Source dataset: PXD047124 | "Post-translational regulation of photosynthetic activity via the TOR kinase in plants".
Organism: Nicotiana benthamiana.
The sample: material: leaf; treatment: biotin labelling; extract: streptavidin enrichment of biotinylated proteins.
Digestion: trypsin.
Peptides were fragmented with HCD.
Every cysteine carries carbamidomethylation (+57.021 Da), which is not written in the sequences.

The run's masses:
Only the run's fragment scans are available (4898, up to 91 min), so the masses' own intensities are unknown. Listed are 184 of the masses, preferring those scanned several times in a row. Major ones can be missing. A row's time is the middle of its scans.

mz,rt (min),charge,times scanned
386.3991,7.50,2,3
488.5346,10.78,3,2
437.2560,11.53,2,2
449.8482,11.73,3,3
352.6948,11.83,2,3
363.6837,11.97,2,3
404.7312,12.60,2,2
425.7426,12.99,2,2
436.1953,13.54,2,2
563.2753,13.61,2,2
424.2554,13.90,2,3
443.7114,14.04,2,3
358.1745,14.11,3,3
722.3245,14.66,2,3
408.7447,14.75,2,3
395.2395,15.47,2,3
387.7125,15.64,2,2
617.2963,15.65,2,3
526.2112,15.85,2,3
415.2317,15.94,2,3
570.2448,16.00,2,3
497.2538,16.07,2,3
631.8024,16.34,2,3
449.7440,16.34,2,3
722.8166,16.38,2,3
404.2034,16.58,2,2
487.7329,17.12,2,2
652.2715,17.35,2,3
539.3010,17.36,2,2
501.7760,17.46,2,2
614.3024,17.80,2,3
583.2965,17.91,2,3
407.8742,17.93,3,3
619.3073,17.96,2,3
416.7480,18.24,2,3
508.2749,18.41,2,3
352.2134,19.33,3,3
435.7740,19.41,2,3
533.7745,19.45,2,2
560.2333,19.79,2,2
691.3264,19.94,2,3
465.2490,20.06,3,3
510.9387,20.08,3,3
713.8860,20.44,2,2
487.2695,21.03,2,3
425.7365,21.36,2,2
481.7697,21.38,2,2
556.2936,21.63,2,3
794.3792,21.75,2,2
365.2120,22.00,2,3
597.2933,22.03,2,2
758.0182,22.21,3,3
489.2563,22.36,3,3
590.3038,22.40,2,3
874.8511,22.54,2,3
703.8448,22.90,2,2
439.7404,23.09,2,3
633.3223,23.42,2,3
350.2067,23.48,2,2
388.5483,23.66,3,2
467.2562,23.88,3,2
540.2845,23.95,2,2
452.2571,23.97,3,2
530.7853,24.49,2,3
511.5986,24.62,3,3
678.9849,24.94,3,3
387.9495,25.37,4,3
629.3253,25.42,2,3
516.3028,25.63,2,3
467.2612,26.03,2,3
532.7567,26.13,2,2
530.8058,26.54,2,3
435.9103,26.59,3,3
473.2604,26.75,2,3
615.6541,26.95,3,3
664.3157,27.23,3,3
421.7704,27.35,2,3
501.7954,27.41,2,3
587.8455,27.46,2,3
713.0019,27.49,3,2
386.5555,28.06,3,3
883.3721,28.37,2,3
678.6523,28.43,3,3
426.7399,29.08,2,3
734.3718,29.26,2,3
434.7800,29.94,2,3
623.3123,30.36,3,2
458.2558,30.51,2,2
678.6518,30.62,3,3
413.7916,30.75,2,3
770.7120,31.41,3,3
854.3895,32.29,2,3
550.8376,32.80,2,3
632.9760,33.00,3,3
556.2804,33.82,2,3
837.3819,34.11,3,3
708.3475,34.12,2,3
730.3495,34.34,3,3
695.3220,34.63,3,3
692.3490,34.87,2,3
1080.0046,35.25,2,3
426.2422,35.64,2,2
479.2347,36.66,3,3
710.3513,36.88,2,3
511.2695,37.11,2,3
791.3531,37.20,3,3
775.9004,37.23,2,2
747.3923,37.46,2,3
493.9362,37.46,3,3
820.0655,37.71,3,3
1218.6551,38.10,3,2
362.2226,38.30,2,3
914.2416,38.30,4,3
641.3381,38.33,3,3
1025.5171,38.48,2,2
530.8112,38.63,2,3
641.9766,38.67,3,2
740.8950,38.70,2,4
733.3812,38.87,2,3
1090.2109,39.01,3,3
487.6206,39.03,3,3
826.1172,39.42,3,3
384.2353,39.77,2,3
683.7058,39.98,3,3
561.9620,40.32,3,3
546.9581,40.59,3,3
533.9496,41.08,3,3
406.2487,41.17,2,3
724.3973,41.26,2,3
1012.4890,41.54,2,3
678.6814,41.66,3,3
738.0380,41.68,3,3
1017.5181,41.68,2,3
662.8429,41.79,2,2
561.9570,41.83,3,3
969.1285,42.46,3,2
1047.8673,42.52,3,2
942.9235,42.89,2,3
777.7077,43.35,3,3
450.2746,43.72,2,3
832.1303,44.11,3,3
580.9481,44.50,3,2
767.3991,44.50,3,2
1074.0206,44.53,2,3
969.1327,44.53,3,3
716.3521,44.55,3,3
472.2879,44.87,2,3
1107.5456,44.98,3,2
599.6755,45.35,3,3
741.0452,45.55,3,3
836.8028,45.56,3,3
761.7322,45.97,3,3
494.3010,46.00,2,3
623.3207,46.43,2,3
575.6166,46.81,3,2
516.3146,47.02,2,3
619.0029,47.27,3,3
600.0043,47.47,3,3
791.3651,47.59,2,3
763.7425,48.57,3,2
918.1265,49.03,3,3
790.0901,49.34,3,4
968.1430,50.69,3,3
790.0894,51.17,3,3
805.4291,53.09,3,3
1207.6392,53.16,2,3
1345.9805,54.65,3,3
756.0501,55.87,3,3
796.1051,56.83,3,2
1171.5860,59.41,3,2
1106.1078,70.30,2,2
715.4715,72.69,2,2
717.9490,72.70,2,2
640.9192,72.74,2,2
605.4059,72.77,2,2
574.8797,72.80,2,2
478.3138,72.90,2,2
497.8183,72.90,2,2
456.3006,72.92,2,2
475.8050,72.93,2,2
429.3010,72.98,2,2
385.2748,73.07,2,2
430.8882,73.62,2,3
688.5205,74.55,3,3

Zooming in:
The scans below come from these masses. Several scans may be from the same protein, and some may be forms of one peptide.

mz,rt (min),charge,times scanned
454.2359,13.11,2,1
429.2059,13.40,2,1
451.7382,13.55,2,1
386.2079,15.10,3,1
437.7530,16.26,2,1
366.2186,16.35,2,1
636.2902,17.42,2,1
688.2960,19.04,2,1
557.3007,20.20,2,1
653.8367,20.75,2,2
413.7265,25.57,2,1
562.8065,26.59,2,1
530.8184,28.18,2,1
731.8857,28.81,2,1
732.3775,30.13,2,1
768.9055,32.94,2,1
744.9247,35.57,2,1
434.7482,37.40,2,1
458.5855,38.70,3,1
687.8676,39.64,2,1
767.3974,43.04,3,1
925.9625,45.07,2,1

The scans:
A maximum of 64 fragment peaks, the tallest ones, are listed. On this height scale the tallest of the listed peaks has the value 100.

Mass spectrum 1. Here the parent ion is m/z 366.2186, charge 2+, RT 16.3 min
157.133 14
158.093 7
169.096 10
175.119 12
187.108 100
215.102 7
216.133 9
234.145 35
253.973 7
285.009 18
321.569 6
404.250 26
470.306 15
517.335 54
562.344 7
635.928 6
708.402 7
Sequence: DVIGISK 0.60 or anything else 0.40
Source protein: Uncharacterized protein LOC104233188 (LOC104233188, A0A1U7WY39, Nicotiana sylvestris), if the peptide is right
Fragment assignments: 234.145 = y(2), 404.250 = y(4), 517.335 = y(5), 215.102 = b(2), 216.133 = y(2)-H2O, 187.108 = a(2)

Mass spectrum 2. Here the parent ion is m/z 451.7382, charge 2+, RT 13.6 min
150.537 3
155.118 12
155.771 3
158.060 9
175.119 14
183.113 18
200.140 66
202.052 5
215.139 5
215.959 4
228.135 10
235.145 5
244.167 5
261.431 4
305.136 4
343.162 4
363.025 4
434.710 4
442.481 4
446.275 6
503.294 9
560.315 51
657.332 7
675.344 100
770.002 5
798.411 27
Sequence: VQDKAGER 0.40 or anything else 0.60
Source protein: Uncharacterized protein At2g39795, mitochondrial-like (LOC104223741, A0A1U7W0J4, Nicotiana sylvestris), if the peptide is right
Fragment assignments: 175.119 = y(1), 560.315 = y(5), 675.344 = y(6), 228.135 = b(2), 343.162 = b(3), 657.332 = y(6)-H2O, 200.140 = a(2)

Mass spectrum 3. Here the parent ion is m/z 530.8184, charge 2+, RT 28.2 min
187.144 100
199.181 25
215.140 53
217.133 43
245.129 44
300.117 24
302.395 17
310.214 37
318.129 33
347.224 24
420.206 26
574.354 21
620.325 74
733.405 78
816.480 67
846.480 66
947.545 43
Sequence: LTILSISGEK 0.99
Source protein: a variant or close relative of Uncharacterized protein LOC104233188 (LOC104233188, A0A1U7WY39, Nicotiana sylvestris)
Fragment assignments: 420.206 = y(4), 620.325 = y(6), 733.405 = y(7), 846.480 = y(8), 947.545 = y(9), 215.140 = b(2), 310.214 = b(3)-H2O, 187.144 = a(2)

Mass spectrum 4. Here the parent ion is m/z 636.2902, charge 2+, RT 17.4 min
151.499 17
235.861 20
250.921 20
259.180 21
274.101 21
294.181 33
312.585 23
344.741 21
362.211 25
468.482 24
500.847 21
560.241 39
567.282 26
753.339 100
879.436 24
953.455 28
Sequence: SGSSSIDASADFK 0.90
Source protein: Bacterial Ig-like domain-containing protein (LOC107814239, A0A1S4C1S8, Nicotiana tabacum)
Fragment assignments: 294.181 = y(2), 567.282 = y(5), 753.339 = y(7), 953.455 = y(9)

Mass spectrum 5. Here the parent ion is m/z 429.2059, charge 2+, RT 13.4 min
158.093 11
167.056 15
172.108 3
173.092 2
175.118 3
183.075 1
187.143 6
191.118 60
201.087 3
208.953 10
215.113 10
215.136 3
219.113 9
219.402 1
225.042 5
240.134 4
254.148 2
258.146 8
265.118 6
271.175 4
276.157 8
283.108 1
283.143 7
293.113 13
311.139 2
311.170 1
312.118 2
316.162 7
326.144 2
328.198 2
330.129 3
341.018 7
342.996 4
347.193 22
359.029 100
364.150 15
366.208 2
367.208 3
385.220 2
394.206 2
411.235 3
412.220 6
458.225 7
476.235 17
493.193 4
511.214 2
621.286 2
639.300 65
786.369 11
Sequence: AFYEAEK 0.90
Source protein: GTP diphosphokinase (LOC104242241, A0A1U7XXE4, Nicotiana sylvestris)
Fragment assignments: 276.157 = y(2), 347.193 = y(3), 476.235 = y(4), 639.300 = y(5), 786.369 = y(6), 219.113 = b(2), 258.146 = y(2)-H2O, 458.225 = y(4)-H2O, 621.286 = y(5)-H2O, 191.118 = a(2), 173.092 = internal EA-CO, 183.075 = internal EA-H2O, 201.087 = internal EA, 265.118 = internal YE-CO, 283.143 = internal FY-CO, 293.113 = internal YE, 311.139 = internal FY, 312.118 = internal EAE-H2O, 330.129 = internal EAE, 364.150 = internal YEA, 493.193 = internal YEAE

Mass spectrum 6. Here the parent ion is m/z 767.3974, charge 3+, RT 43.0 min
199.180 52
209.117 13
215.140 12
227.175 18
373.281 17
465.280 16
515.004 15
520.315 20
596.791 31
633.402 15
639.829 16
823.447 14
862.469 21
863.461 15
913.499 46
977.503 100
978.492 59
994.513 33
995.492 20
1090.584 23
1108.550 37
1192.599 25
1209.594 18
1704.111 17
Sequence: no peptide assigned

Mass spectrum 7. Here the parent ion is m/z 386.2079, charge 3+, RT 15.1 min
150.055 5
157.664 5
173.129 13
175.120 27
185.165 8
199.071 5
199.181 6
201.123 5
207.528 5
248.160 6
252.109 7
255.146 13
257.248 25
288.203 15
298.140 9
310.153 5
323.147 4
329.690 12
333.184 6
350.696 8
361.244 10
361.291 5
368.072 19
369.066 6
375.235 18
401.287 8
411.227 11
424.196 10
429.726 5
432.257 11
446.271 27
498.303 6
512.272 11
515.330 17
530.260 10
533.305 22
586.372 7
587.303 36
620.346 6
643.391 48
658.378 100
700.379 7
Sequence: SNPGSAGAGGILR 0.95
Source protein: Uncharacterized protein LOC142179994 (LOC142179994, A0AC58UBY1, Nicotiana tabacum)
Fragment assignments: 175.120 = y(1), 288.203 = y(2), 401.287 = y(3), 515.330 = y(5), 586.372 = y(6), 643.391 = y(7), 498.303 = y(5)-NH3

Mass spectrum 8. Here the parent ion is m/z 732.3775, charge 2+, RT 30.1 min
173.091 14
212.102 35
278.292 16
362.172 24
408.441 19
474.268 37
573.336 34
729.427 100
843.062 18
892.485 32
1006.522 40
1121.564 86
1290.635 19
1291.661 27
Sequence: ATGLDNYGVVGLQ[Deamidated]R 0.95
Source protein: Syntaxin-51-like (LOC104234766, A0A1U7XJR0, Nicotiana sylvestris)
Fragment assignments: 474.268 = y(4), 573.336 = y(5), 729.427 = y(7), 892.485 = y(8), 1006.522 = y(9), 1121.564 = y(10), 1291.661 = y(12), 173.091 = b(2), 212.102 = b(3)-H2O

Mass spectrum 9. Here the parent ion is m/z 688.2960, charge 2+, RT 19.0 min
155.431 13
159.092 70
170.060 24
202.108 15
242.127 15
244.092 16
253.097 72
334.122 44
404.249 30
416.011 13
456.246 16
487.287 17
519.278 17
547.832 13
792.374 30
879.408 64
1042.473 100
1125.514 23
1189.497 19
Sequence: WM[Oxidation]YSGSEDGTVK 0.95
Source protein: Target of rapamycin complex subunit LST8 (LOC104218311, A0A1U7VYJ0, Nicotiana sylvestris)
Fragment assignments: 404.249 = y(4), 519.278 = y(5), 792.374 = y(8), 879.408 = y(9), 1042.473 = y(10), 1189.497 = y(11), 334.122 = b(2), 1125.514 = y(11)-CH4SO, 159.092 = Imm-W

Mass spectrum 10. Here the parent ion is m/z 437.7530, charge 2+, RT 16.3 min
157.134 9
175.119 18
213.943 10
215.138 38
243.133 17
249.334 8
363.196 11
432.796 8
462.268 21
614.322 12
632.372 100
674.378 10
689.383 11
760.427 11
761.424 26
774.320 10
Sequence: LEGLVTSR 0.99
Source protein: Probable serine/threonine-protein kinase At1g54610 (LOC104244586, A0A1U7YHP6, Nicotiana sylvestris)
Fragment assignments: 175.119 = y(1), 363.196 = y(3), 462.268 = y(4), 632.372 = y(6), 243.133 = b(2), 215.138 = a(2)

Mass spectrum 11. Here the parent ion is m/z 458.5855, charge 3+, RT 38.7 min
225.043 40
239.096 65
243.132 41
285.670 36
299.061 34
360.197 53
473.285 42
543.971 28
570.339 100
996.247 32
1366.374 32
Sequence: ETLEIFAPLANR 0.90
Source protein: GTP diphosphokinase (LOC104242241, A0A1U7XXE4, Nicotiana sylvestris)
Fragment assignments: 360.197 = y(3), 473.285 = y(4), 570.339 = y(5), 285.670 = y(5)²⁺, 243.132 = internal LE

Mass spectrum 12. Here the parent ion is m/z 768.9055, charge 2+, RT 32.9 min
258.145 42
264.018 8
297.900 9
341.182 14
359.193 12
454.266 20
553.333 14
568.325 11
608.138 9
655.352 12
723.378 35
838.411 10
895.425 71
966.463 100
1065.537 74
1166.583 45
Sequence: no peptide assigned

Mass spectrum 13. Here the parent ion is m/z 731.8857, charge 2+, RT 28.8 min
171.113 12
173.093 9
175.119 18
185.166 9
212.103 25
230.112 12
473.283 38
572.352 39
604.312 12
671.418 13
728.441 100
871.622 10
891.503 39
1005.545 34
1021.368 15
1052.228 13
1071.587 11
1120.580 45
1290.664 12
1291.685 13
Against scan 8, this peptide measures about 0.98 Da lighter. The peaks in common include that scan's b(2). Moved by the same mass: that scan's y(4) to 473.283, y(5) to 572.352, y(7) to 728.441, y(8) to 891.503, y(9) to 1005.545.
Sequence: ATGLDNYGVVGLQR 0.99
Source protein: Syntaxin-51-like (LOC104234766, A0A1U7XJR0, Nicotiana sylvestris)
Fragment assignments: 175.119 = y(1), 473.283 = y(4), 572.352 = y(5), 671.418 = y(6), 728.441 = y(7), 891.503 = y(8), 1005.545 = y(9), 1120.580 = y(10), 1290.664 = y(12), 173.093 = b(2), 230.112 = b(3), 212.103 = b(3)-H2O, 171.113 = internal GL

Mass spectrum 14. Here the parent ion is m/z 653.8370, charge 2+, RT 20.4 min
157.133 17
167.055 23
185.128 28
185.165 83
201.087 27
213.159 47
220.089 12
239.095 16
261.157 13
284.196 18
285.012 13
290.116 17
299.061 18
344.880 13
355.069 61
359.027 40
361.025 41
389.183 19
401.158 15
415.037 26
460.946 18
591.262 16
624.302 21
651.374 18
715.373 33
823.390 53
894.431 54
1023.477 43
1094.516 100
Sequence: VLAEAAQSQ[Deamidated]FNK 0.80 or VLAEAAQSQFN[Deamidated]K 0.10
The doubt is over which residue is modified.
Source protein: Skin secretory protein xP2 (LOC104231816, A0A1U7X8B6, Nicotiana sylvestris)
Fragment assignments for the leading candidate: 261.157 = y(2), 624.302 = y(5), 823.390 = y(7), 894.431 = y(8), 1023.477 = y(9), 1094.516 = y(10), 213.159 = b(2), 284.196 = b(3), 185.165 = a(2), 157.133 = internal LA-CO, 185.128 = internal LA, 201.087 = internal AE

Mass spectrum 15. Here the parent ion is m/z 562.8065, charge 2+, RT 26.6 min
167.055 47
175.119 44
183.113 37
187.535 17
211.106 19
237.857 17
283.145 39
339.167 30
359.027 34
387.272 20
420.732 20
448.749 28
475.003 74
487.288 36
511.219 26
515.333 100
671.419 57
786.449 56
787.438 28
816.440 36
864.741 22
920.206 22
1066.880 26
Sequence: [Gln->pyro-Glu]-QVQDGVQVIR 0.99
Source protein: Pollen-specific leucine-rich repeat extensin-like protein 2 (LOC104230891, A0A1U7X6K0, Nicotiana sylvestris)
Fragment assignments: 175.119 = y(1), 387.272 = y(3), 515.333 = y(4), 671.419 = y(6), 786.449 = y(7), 211.106 = b(2), 339.167 = b(3), 511.219 = b(5), 448.749 = y(8)-H2O²⁺, 183.113 = a(2)

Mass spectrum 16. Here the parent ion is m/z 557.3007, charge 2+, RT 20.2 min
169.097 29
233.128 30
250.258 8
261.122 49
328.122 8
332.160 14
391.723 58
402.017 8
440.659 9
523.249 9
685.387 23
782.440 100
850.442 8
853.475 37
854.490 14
Sequence: YPAPGAPELAK 0.90
Source protein: Extradiol ring-cleavage dioxygenase (LOC104217359, A0A1U7VU09, Nicotiana sylvestris)
Fragment assignments: 685.387 = y(7), 782.440 = y(8), 391.723 = y(8)²⁺, 853.475 = y(9), 261.122 = b(2), 332.160 = b(3), 233.128 = a(2), 169.097 = internal PA

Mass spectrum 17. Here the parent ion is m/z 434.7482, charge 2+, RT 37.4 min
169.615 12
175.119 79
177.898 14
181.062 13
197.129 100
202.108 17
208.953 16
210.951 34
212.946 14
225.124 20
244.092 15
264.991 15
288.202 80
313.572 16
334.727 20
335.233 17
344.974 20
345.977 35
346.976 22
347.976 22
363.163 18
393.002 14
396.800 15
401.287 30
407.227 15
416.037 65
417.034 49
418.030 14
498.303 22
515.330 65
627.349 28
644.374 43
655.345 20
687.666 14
Sequence: [Gln->pyro-Glu]-QLENILR 0.98
Source protein: Pollen-specific leucine-rich repeat extensin-like protein 2 (LOC104230891, A0A1U7X6K0, Nicotiana sylvestris)
Fragment assignments: 175.119 = y(1), 288.202 = y(2), 401.287 = y(3), 515.330 = y(4), 644.374 = y(5), 225.124 = b(2), 498.303 = y(4)-NH3, 627.349 = y(5)-NH3, 197.129 = a(2), 244.092 = internal EN

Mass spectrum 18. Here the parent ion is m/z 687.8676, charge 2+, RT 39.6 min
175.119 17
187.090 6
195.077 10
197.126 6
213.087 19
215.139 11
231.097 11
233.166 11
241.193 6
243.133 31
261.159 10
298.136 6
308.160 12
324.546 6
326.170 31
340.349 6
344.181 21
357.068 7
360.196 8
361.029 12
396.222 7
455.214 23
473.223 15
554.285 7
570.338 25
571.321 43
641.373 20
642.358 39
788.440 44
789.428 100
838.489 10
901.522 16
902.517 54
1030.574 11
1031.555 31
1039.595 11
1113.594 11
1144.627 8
Sequence: ETLEIFAPLAN[Deamidated]R 0.80 or anything else 0.20
Source protein: GTP diphosphokinase (LOC104242241, A0A1U7XXE4, Nicotiana sylvestris), if the peptide is right
Fragment assignments: 175.119 = y(1), 571.321 = y(5), 642.358 = y(6), 789.428 = y(7), 902.517 = y(8), 1031.555 = y(9), 1144.627 = y(10), 231.097 = b(2), 344.181 = b(3), 473.223 = b(4), 554.285 = y(5)-NH3, 213.087 = b(2)-H2O, 326.170 = b(3)-H2O, 455.214 = b(4)-H2O, 215.139 = internal TL, 233.166 = internal IF-CO, 243.133 = internal LE, 261.159 = internal IF

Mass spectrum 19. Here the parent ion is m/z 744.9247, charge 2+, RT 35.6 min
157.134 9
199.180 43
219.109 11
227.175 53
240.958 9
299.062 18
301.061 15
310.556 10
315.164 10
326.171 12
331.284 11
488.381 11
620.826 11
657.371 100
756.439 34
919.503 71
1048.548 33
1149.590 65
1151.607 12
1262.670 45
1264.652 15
Sequence: LIITEYVPNGTLR 0.99
Source protein: non-specific serine/threonine protein kinase (LOC107776824, A0A1S3YJV4, Nicotiana tabacum)
Fragment assignments: 657.371 = y(6), 756.439 = y(7), 919.503 = y(8), 1048.548 = y(9), 1149.590 = y(10), 1262.670 = y(11), 227.175 = b(2), 199.180 = a(2)

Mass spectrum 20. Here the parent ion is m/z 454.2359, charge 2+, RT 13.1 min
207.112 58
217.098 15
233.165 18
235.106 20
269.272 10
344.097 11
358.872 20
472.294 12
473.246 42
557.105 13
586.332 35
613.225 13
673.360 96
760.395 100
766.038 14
Sequence: FSSLNRPS 0.99
Source protein: Extradiol ring-cleavage dioxygenase (LOC104217359, A0A1U7VU09, Nicotiana sylvestris)
Fragment assignments: 473.246 = y(4), 586.332 = y(5), 673.360 = y(6), 760.395 = y(7), 235.106 = b(2), 217.098 = b(2)-H2O, 207.112 = a(2)

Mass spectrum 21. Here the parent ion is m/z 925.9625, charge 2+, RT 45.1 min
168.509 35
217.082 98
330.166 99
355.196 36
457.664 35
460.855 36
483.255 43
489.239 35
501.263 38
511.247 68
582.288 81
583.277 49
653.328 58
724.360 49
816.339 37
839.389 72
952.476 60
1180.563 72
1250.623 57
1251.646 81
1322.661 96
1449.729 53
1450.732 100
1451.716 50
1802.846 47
Sequence: SELAGAAADLLN[Deamidated]AASQYGK 0.98
Source protein: Uncharacterized protein LOC104249841 isoform X1 (LOC104249841, A0A1U7YNH8, Nicotiana sylvestris)
Fragment assignments: 582.288 = y(5), 653.328 = y(6), 724.360 = y(7), 839.389 = y(8), 952.476 = y(9), 1322.661 = y(13), 1450.732 = y(15), 217.082 = b(2), 330.166 = b(3), 511.247 = b(6)-H2O

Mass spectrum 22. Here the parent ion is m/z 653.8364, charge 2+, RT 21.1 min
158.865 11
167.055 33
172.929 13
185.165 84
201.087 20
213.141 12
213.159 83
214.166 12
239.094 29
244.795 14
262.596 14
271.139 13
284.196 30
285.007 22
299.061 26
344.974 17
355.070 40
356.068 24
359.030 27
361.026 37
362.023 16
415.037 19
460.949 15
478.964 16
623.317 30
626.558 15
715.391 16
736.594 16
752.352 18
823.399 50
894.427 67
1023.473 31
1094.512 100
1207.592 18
Sequence: VLAEAAQ[Deamidated]SQFNK 0.95
Source protein: Skin secretory protein xP2 (LOC104231816, A0A1U7X8B6, Nicotiana sylvestris)
Fragment assignments: 623.317 = y(5), 752.352 = y(6), 823.399 = y(7), 894.427 = y(8), 1023.473 = y(9), 1094.512 = y(10), 1207.592 = y(11), 213.159 = b(2), 284.196 = b(3), 185.165 = a(2), 201.087 = internal AE

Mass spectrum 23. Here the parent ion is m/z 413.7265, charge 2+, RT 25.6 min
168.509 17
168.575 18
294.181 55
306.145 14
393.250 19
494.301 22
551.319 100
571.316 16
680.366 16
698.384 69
Sequence: GAFGTVFK 0.99
Source protein: G-type lectin S-receptor-like serine/threonine-protein kinase LECRK3 (LOC107773857, A0AC58SUY4, Nicotiana tabacum)
Fragment assignments: 294.181 = y(2), 393.250 = y(3), 494.301 = y(4), 551.319 = y(5), 698.384 = y(6), 306.145 = internal FGT

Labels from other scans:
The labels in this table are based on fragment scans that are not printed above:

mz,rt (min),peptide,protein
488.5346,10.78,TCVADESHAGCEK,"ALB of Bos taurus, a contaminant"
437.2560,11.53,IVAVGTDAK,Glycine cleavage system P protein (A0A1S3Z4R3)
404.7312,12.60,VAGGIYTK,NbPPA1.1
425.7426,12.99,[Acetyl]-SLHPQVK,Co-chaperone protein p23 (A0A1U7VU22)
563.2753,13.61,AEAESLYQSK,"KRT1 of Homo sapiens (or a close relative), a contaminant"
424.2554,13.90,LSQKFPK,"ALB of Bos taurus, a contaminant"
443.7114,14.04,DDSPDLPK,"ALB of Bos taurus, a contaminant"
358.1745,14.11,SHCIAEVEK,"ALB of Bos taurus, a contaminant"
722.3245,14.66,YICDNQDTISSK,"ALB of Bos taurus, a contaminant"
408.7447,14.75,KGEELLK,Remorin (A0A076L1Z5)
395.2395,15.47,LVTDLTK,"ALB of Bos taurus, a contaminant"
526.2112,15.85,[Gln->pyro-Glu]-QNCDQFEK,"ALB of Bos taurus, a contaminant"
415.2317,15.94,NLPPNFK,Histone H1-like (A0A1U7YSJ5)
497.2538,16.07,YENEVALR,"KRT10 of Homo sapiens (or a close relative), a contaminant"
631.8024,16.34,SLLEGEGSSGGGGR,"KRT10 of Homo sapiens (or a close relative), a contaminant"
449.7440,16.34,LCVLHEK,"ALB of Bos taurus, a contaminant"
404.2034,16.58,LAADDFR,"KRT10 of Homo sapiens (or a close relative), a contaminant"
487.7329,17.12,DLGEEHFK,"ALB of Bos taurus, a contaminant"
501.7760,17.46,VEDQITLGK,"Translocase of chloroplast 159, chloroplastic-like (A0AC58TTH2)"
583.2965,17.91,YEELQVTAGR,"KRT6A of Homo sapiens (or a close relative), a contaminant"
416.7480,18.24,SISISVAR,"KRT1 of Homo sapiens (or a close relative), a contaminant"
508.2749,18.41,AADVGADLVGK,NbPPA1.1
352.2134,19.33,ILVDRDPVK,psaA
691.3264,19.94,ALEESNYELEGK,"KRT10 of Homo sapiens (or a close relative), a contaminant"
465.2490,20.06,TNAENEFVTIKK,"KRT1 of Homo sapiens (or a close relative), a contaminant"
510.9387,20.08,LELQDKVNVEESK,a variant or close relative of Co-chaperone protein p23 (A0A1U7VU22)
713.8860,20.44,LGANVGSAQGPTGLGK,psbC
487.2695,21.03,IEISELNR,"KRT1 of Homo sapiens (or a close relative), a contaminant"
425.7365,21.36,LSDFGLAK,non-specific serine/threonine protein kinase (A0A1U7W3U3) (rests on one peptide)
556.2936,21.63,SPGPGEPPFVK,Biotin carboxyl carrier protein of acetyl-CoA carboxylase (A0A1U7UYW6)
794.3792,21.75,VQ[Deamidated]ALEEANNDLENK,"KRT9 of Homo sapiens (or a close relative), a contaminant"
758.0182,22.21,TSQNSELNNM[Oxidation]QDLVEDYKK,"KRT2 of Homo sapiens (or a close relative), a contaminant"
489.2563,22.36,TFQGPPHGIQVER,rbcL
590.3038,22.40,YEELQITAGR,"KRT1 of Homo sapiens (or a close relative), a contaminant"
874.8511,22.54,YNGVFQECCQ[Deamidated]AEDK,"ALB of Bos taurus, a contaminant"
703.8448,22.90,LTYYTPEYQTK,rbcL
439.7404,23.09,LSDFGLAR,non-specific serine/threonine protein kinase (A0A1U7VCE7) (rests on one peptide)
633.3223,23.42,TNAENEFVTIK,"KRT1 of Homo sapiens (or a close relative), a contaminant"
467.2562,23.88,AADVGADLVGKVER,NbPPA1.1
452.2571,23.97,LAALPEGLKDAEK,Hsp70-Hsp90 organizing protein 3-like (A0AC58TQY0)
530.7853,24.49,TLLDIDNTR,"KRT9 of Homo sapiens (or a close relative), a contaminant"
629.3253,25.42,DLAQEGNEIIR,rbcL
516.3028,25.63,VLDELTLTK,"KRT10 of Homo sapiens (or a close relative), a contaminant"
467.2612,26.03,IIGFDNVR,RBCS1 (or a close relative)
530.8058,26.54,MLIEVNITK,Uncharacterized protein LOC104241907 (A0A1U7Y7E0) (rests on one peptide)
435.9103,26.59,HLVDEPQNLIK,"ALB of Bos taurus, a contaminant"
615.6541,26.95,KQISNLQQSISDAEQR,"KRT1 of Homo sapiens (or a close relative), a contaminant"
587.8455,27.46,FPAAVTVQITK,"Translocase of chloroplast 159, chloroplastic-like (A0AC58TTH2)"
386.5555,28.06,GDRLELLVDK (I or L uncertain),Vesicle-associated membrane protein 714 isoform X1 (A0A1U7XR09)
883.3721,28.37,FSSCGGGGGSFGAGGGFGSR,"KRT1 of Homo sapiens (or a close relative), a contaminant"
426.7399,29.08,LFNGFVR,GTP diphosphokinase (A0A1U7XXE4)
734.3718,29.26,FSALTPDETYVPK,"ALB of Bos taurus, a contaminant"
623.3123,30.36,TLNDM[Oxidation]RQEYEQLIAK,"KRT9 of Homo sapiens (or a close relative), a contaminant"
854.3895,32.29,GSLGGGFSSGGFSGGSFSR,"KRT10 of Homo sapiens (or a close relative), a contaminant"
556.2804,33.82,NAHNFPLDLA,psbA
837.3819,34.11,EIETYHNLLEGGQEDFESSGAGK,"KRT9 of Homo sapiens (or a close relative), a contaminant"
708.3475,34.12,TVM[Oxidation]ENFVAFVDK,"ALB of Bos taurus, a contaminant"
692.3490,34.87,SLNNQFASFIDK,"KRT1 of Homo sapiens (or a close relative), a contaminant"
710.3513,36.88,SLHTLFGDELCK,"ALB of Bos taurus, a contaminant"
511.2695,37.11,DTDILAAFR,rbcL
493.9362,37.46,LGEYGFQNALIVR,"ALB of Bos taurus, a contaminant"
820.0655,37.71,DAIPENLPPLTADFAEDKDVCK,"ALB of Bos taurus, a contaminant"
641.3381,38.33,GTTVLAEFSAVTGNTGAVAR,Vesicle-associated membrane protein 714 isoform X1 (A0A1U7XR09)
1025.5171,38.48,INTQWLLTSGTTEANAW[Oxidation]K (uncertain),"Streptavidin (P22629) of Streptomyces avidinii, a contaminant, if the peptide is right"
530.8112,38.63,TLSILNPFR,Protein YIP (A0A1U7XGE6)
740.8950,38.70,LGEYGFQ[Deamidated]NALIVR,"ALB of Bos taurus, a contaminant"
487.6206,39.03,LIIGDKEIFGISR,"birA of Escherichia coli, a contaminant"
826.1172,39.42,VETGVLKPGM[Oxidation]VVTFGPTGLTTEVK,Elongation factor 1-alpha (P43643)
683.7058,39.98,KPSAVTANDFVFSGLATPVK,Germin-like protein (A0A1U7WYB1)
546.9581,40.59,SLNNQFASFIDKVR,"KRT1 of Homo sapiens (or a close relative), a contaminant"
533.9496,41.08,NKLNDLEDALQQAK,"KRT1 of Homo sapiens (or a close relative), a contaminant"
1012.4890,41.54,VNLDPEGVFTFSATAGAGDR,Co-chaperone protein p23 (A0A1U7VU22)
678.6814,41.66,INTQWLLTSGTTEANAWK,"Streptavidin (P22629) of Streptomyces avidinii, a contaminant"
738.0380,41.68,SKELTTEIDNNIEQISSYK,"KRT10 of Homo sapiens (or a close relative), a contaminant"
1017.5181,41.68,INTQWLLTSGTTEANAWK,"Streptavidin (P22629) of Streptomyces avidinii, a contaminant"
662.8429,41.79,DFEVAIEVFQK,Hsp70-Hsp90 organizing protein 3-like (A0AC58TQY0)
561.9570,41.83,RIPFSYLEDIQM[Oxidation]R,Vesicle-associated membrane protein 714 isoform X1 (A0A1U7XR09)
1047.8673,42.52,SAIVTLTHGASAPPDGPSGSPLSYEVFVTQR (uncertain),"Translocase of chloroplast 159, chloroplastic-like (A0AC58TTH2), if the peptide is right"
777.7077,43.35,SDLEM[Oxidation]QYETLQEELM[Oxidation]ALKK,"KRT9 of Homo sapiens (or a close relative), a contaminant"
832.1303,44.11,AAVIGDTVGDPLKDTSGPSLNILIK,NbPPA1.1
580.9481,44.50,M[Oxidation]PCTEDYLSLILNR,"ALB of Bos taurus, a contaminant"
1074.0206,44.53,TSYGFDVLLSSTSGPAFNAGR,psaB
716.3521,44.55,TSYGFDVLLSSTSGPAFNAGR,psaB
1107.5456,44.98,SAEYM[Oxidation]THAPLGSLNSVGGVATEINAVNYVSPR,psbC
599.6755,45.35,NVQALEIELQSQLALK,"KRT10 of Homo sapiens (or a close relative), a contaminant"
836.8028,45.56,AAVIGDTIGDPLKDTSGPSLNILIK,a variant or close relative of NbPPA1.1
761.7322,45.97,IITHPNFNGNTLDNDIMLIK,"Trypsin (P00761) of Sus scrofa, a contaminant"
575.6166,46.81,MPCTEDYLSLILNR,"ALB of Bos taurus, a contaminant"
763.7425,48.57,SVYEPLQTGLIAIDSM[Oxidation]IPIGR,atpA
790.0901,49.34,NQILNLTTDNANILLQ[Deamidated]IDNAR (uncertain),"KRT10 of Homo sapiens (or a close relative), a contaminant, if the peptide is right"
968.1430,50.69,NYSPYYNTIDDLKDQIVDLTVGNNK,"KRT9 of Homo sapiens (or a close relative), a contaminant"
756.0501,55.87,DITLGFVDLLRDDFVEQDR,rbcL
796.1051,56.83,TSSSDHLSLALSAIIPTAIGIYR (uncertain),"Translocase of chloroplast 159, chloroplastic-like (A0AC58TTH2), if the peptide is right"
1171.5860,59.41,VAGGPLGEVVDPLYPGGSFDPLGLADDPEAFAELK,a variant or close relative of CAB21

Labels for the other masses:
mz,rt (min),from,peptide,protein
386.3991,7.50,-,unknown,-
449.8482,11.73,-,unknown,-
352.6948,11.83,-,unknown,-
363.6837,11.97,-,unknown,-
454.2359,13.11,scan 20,FSSLNRPS,Extradiol ring-cleavage dioxygenase (A0A1U7VU09)
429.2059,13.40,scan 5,AFYEAEK,GTP diphosphokinase (A0A1U7XXE4)
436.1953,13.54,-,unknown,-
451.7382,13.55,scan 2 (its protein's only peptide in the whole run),VQDKAGER (only a guess),"Uncharacterized protein At2g39795, mitochondrial-like (A0A1U7W0J4), if the peptide is right (rests on one peptide)"
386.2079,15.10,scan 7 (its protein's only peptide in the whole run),SNPGSAGAGGILR,Uncharacterized protein LOC142179994 (A0AC58UBY1) (rests on one peptide)
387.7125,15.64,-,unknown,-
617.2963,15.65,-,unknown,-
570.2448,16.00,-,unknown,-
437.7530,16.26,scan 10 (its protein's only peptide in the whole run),LEGLVTSR,Probable serine/threonine-protein kinase At1g54610 (A0A1U7YHP6) (rests on one peptide)
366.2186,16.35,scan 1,DVIGISK (uncertain),"Uncharacterized protein LOC104233188 (A0A1U7WY39), if the peptide is right"
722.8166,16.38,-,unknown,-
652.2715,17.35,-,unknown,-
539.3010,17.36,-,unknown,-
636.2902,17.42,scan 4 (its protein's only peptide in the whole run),SGSSSIDASADFK,Bacterial Ig-like domain-containing protein (A0A1S4C1S8) (rests on one peptide)
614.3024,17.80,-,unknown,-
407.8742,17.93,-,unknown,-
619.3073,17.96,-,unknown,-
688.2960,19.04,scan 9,WM[Oxidation]YSGSEDGTVK,Target of rapamycin complex subunit LST8 (A0A1U7VYJ0)
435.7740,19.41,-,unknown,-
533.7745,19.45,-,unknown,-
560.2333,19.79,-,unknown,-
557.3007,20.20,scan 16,YPAPGAPELAK,Extradiol ring-cleavage dioxygenase (A0A1U7VU09)
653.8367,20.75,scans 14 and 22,VLAEAAQ[Deamidated]SQFNK,Skin secretory protein xP2 (A0A1U7X8B6)
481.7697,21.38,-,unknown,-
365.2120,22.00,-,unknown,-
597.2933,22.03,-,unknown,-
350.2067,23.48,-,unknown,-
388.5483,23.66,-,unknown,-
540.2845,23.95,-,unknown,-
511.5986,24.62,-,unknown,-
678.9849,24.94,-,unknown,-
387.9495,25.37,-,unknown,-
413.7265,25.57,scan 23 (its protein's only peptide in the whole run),GAFGTVFK,G-type lectin S-receptor-like serine/threonine-protein kinase LECRK3 (A0AC58SUY4) (rests on one peptide)
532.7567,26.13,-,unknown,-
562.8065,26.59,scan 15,[Gln->pyro-Glu]-QVQDGVQVIR,Pollen-specific leucine-rich repeat extensin-like protein 2 (A0A1U7X6K0)
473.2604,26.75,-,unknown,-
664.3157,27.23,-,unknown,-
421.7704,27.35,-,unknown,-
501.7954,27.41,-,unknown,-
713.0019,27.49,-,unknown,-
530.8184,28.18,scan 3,LTILSISGEK,a variant or close relative of Uncharacterized protein LOC104233188 (A0A1U7WY39)
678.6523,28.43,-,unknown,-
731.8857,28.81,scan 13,ATGLDNYGVVGLQR,Syntaxin-51-like (A0A1U7XJR0)
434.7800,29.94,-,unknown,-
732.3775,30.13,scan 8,ATGLDNYGVVGLQ[Deamidated]R,Syntaxin-51-like (A0A1U7XJR0)
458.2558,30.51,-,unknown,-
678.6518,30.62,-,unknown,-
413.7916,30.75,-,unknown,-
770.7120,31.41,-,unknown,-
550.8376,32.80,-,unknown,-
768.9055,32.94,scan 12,unknown,-
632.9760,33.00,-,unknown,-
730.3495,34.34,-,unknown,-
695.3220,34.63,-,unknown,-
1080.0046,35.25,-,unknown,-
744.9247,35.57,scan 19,LIITEYVPNGTLR,non-specific serine/threonine protein kinase (A0A1S3YJV4)
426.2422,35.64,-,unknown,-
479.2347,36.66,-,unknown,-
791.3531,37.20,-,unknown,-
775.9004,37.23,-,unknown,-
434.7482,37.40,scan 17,[Gln->pyro-Glu]-QLENILR,Pollen-specific leucine-rich repeat extensin-like protein 2 (A0A1U7X6K0)
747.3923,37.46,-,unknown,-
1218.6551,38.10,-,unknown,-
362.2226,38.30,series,"probably a PEG-type polymer or detergent, one of a series with steps of C2H4O",-
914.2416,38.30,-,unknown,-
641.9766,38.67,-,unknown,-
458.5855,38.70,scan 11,ETLEIFAPLANR,GTP diphosphokinase (A0A1U7XXE4)
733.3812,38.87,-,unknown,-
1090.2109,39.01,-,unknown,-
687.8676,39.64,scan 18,ETLEIFAPLAN[Deamidated]R (uncertain),"GTP diphosphokinase (A0A1U7XXE4), if the peptide is right"
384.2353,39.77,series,"probably a PEG-type polymer or detergent, one of a series with steps of C2H4O",-
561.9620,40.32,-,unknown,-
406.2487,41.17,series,"probably a PEG-type polymer or detergent, one of a series with steps of C2H4O",-
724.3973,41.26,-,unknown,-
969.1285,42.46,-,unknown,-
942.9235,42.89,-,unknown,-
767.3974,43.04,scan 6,unknown,-
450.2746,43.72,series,"probably a PEG-type polymer or detergent, one of a series with steps of C2H4O",-
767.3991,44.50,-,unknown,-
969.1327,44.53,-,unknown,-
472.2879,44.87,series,"probably a PEG-type polymer or detergent, one of a series with steps of C2H4O",-
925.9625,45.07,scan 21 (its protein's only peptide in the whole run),SELAGAAADLLN[Deamidated]AASQYGK,Uncharacterized protein LOC104249841 isoform X1 (A0A1U7YNH8) (rests on one peptide)
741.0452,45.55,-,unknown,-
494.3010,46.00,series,"probably a PEG-type polymer or detergent, one of a series with steps of C2H4O",-
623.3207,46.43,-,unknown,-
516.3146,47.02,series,"probably a PEG-type polymer or detergent, one of a series with steps of C2H4O",-
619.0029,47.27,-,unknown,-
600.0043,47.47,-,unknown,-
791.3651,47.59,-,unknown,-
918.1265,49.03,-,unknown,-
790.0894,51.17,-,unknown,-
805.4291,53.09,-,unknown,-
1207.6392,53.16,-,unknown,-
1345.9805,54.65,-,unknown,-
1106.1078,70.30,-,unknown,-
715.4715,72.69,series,"probably a PEG-type polymer or detergent, one of a series with steps of C2H4O",-
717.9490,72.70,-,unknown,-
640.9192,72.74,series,"probably a PEG-type polymer or detergent, one of a series with steps of C2H4O",-
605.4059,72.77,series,"probably a PEG-type polymer or detergent, one of a series with steps of C2H4O",-
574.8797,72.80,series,"probably a PEG-type polymer or detergent, one of a series with steps of C2H4O",-
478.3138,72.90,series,"probably a PEG-type polymer or detergent, one of a series with steps of C2H4O",-
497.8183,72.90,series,"probably a PEG-type polymer or detergent, one of a series with steps of C2H4O",-
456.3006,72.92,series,"probably a PEG-type polymer or detergent, one of a series with steps of C2H4O",-
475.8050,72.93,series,"probably a PEG-type polymer or detergent, one of a series with steps of C2H4O",-
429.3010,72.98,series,"probably a PEG-type polymer or detergent, one of a series with steps of C2H4O",-
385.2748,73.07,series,"probably a PEG-type polymer or detergent, one of a series with steps of C2H4O",-
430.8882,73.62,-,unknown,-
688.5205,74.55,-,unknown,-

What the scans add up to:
- Scans 5 and 11: 2 peptides of GTP diphosphokinase (LOC104242241, A0A1U7XXE4, Nicotiana sylvestris). These scans cover residues 222-228 and 362-373 of its 718 residues. Scan 18 may belong here too.
- Scans 15 and 17: 2 peptides of Pollen-specific leucine-rich repeat extensin-like protein 2 (LOC104230891, A0A1U7X6K0, Nicotiana sylvestris). These scans cover residues 172-188 of its 545 residues.
- Scans 16 and 20: 2 peptides of Extradiol ring-cleavage dioxygenase (LOC104217359, A0A1U7VU09, Nicotiana sylvestris). These scans cover residues 134-144 and 313-320 of its 320 residues.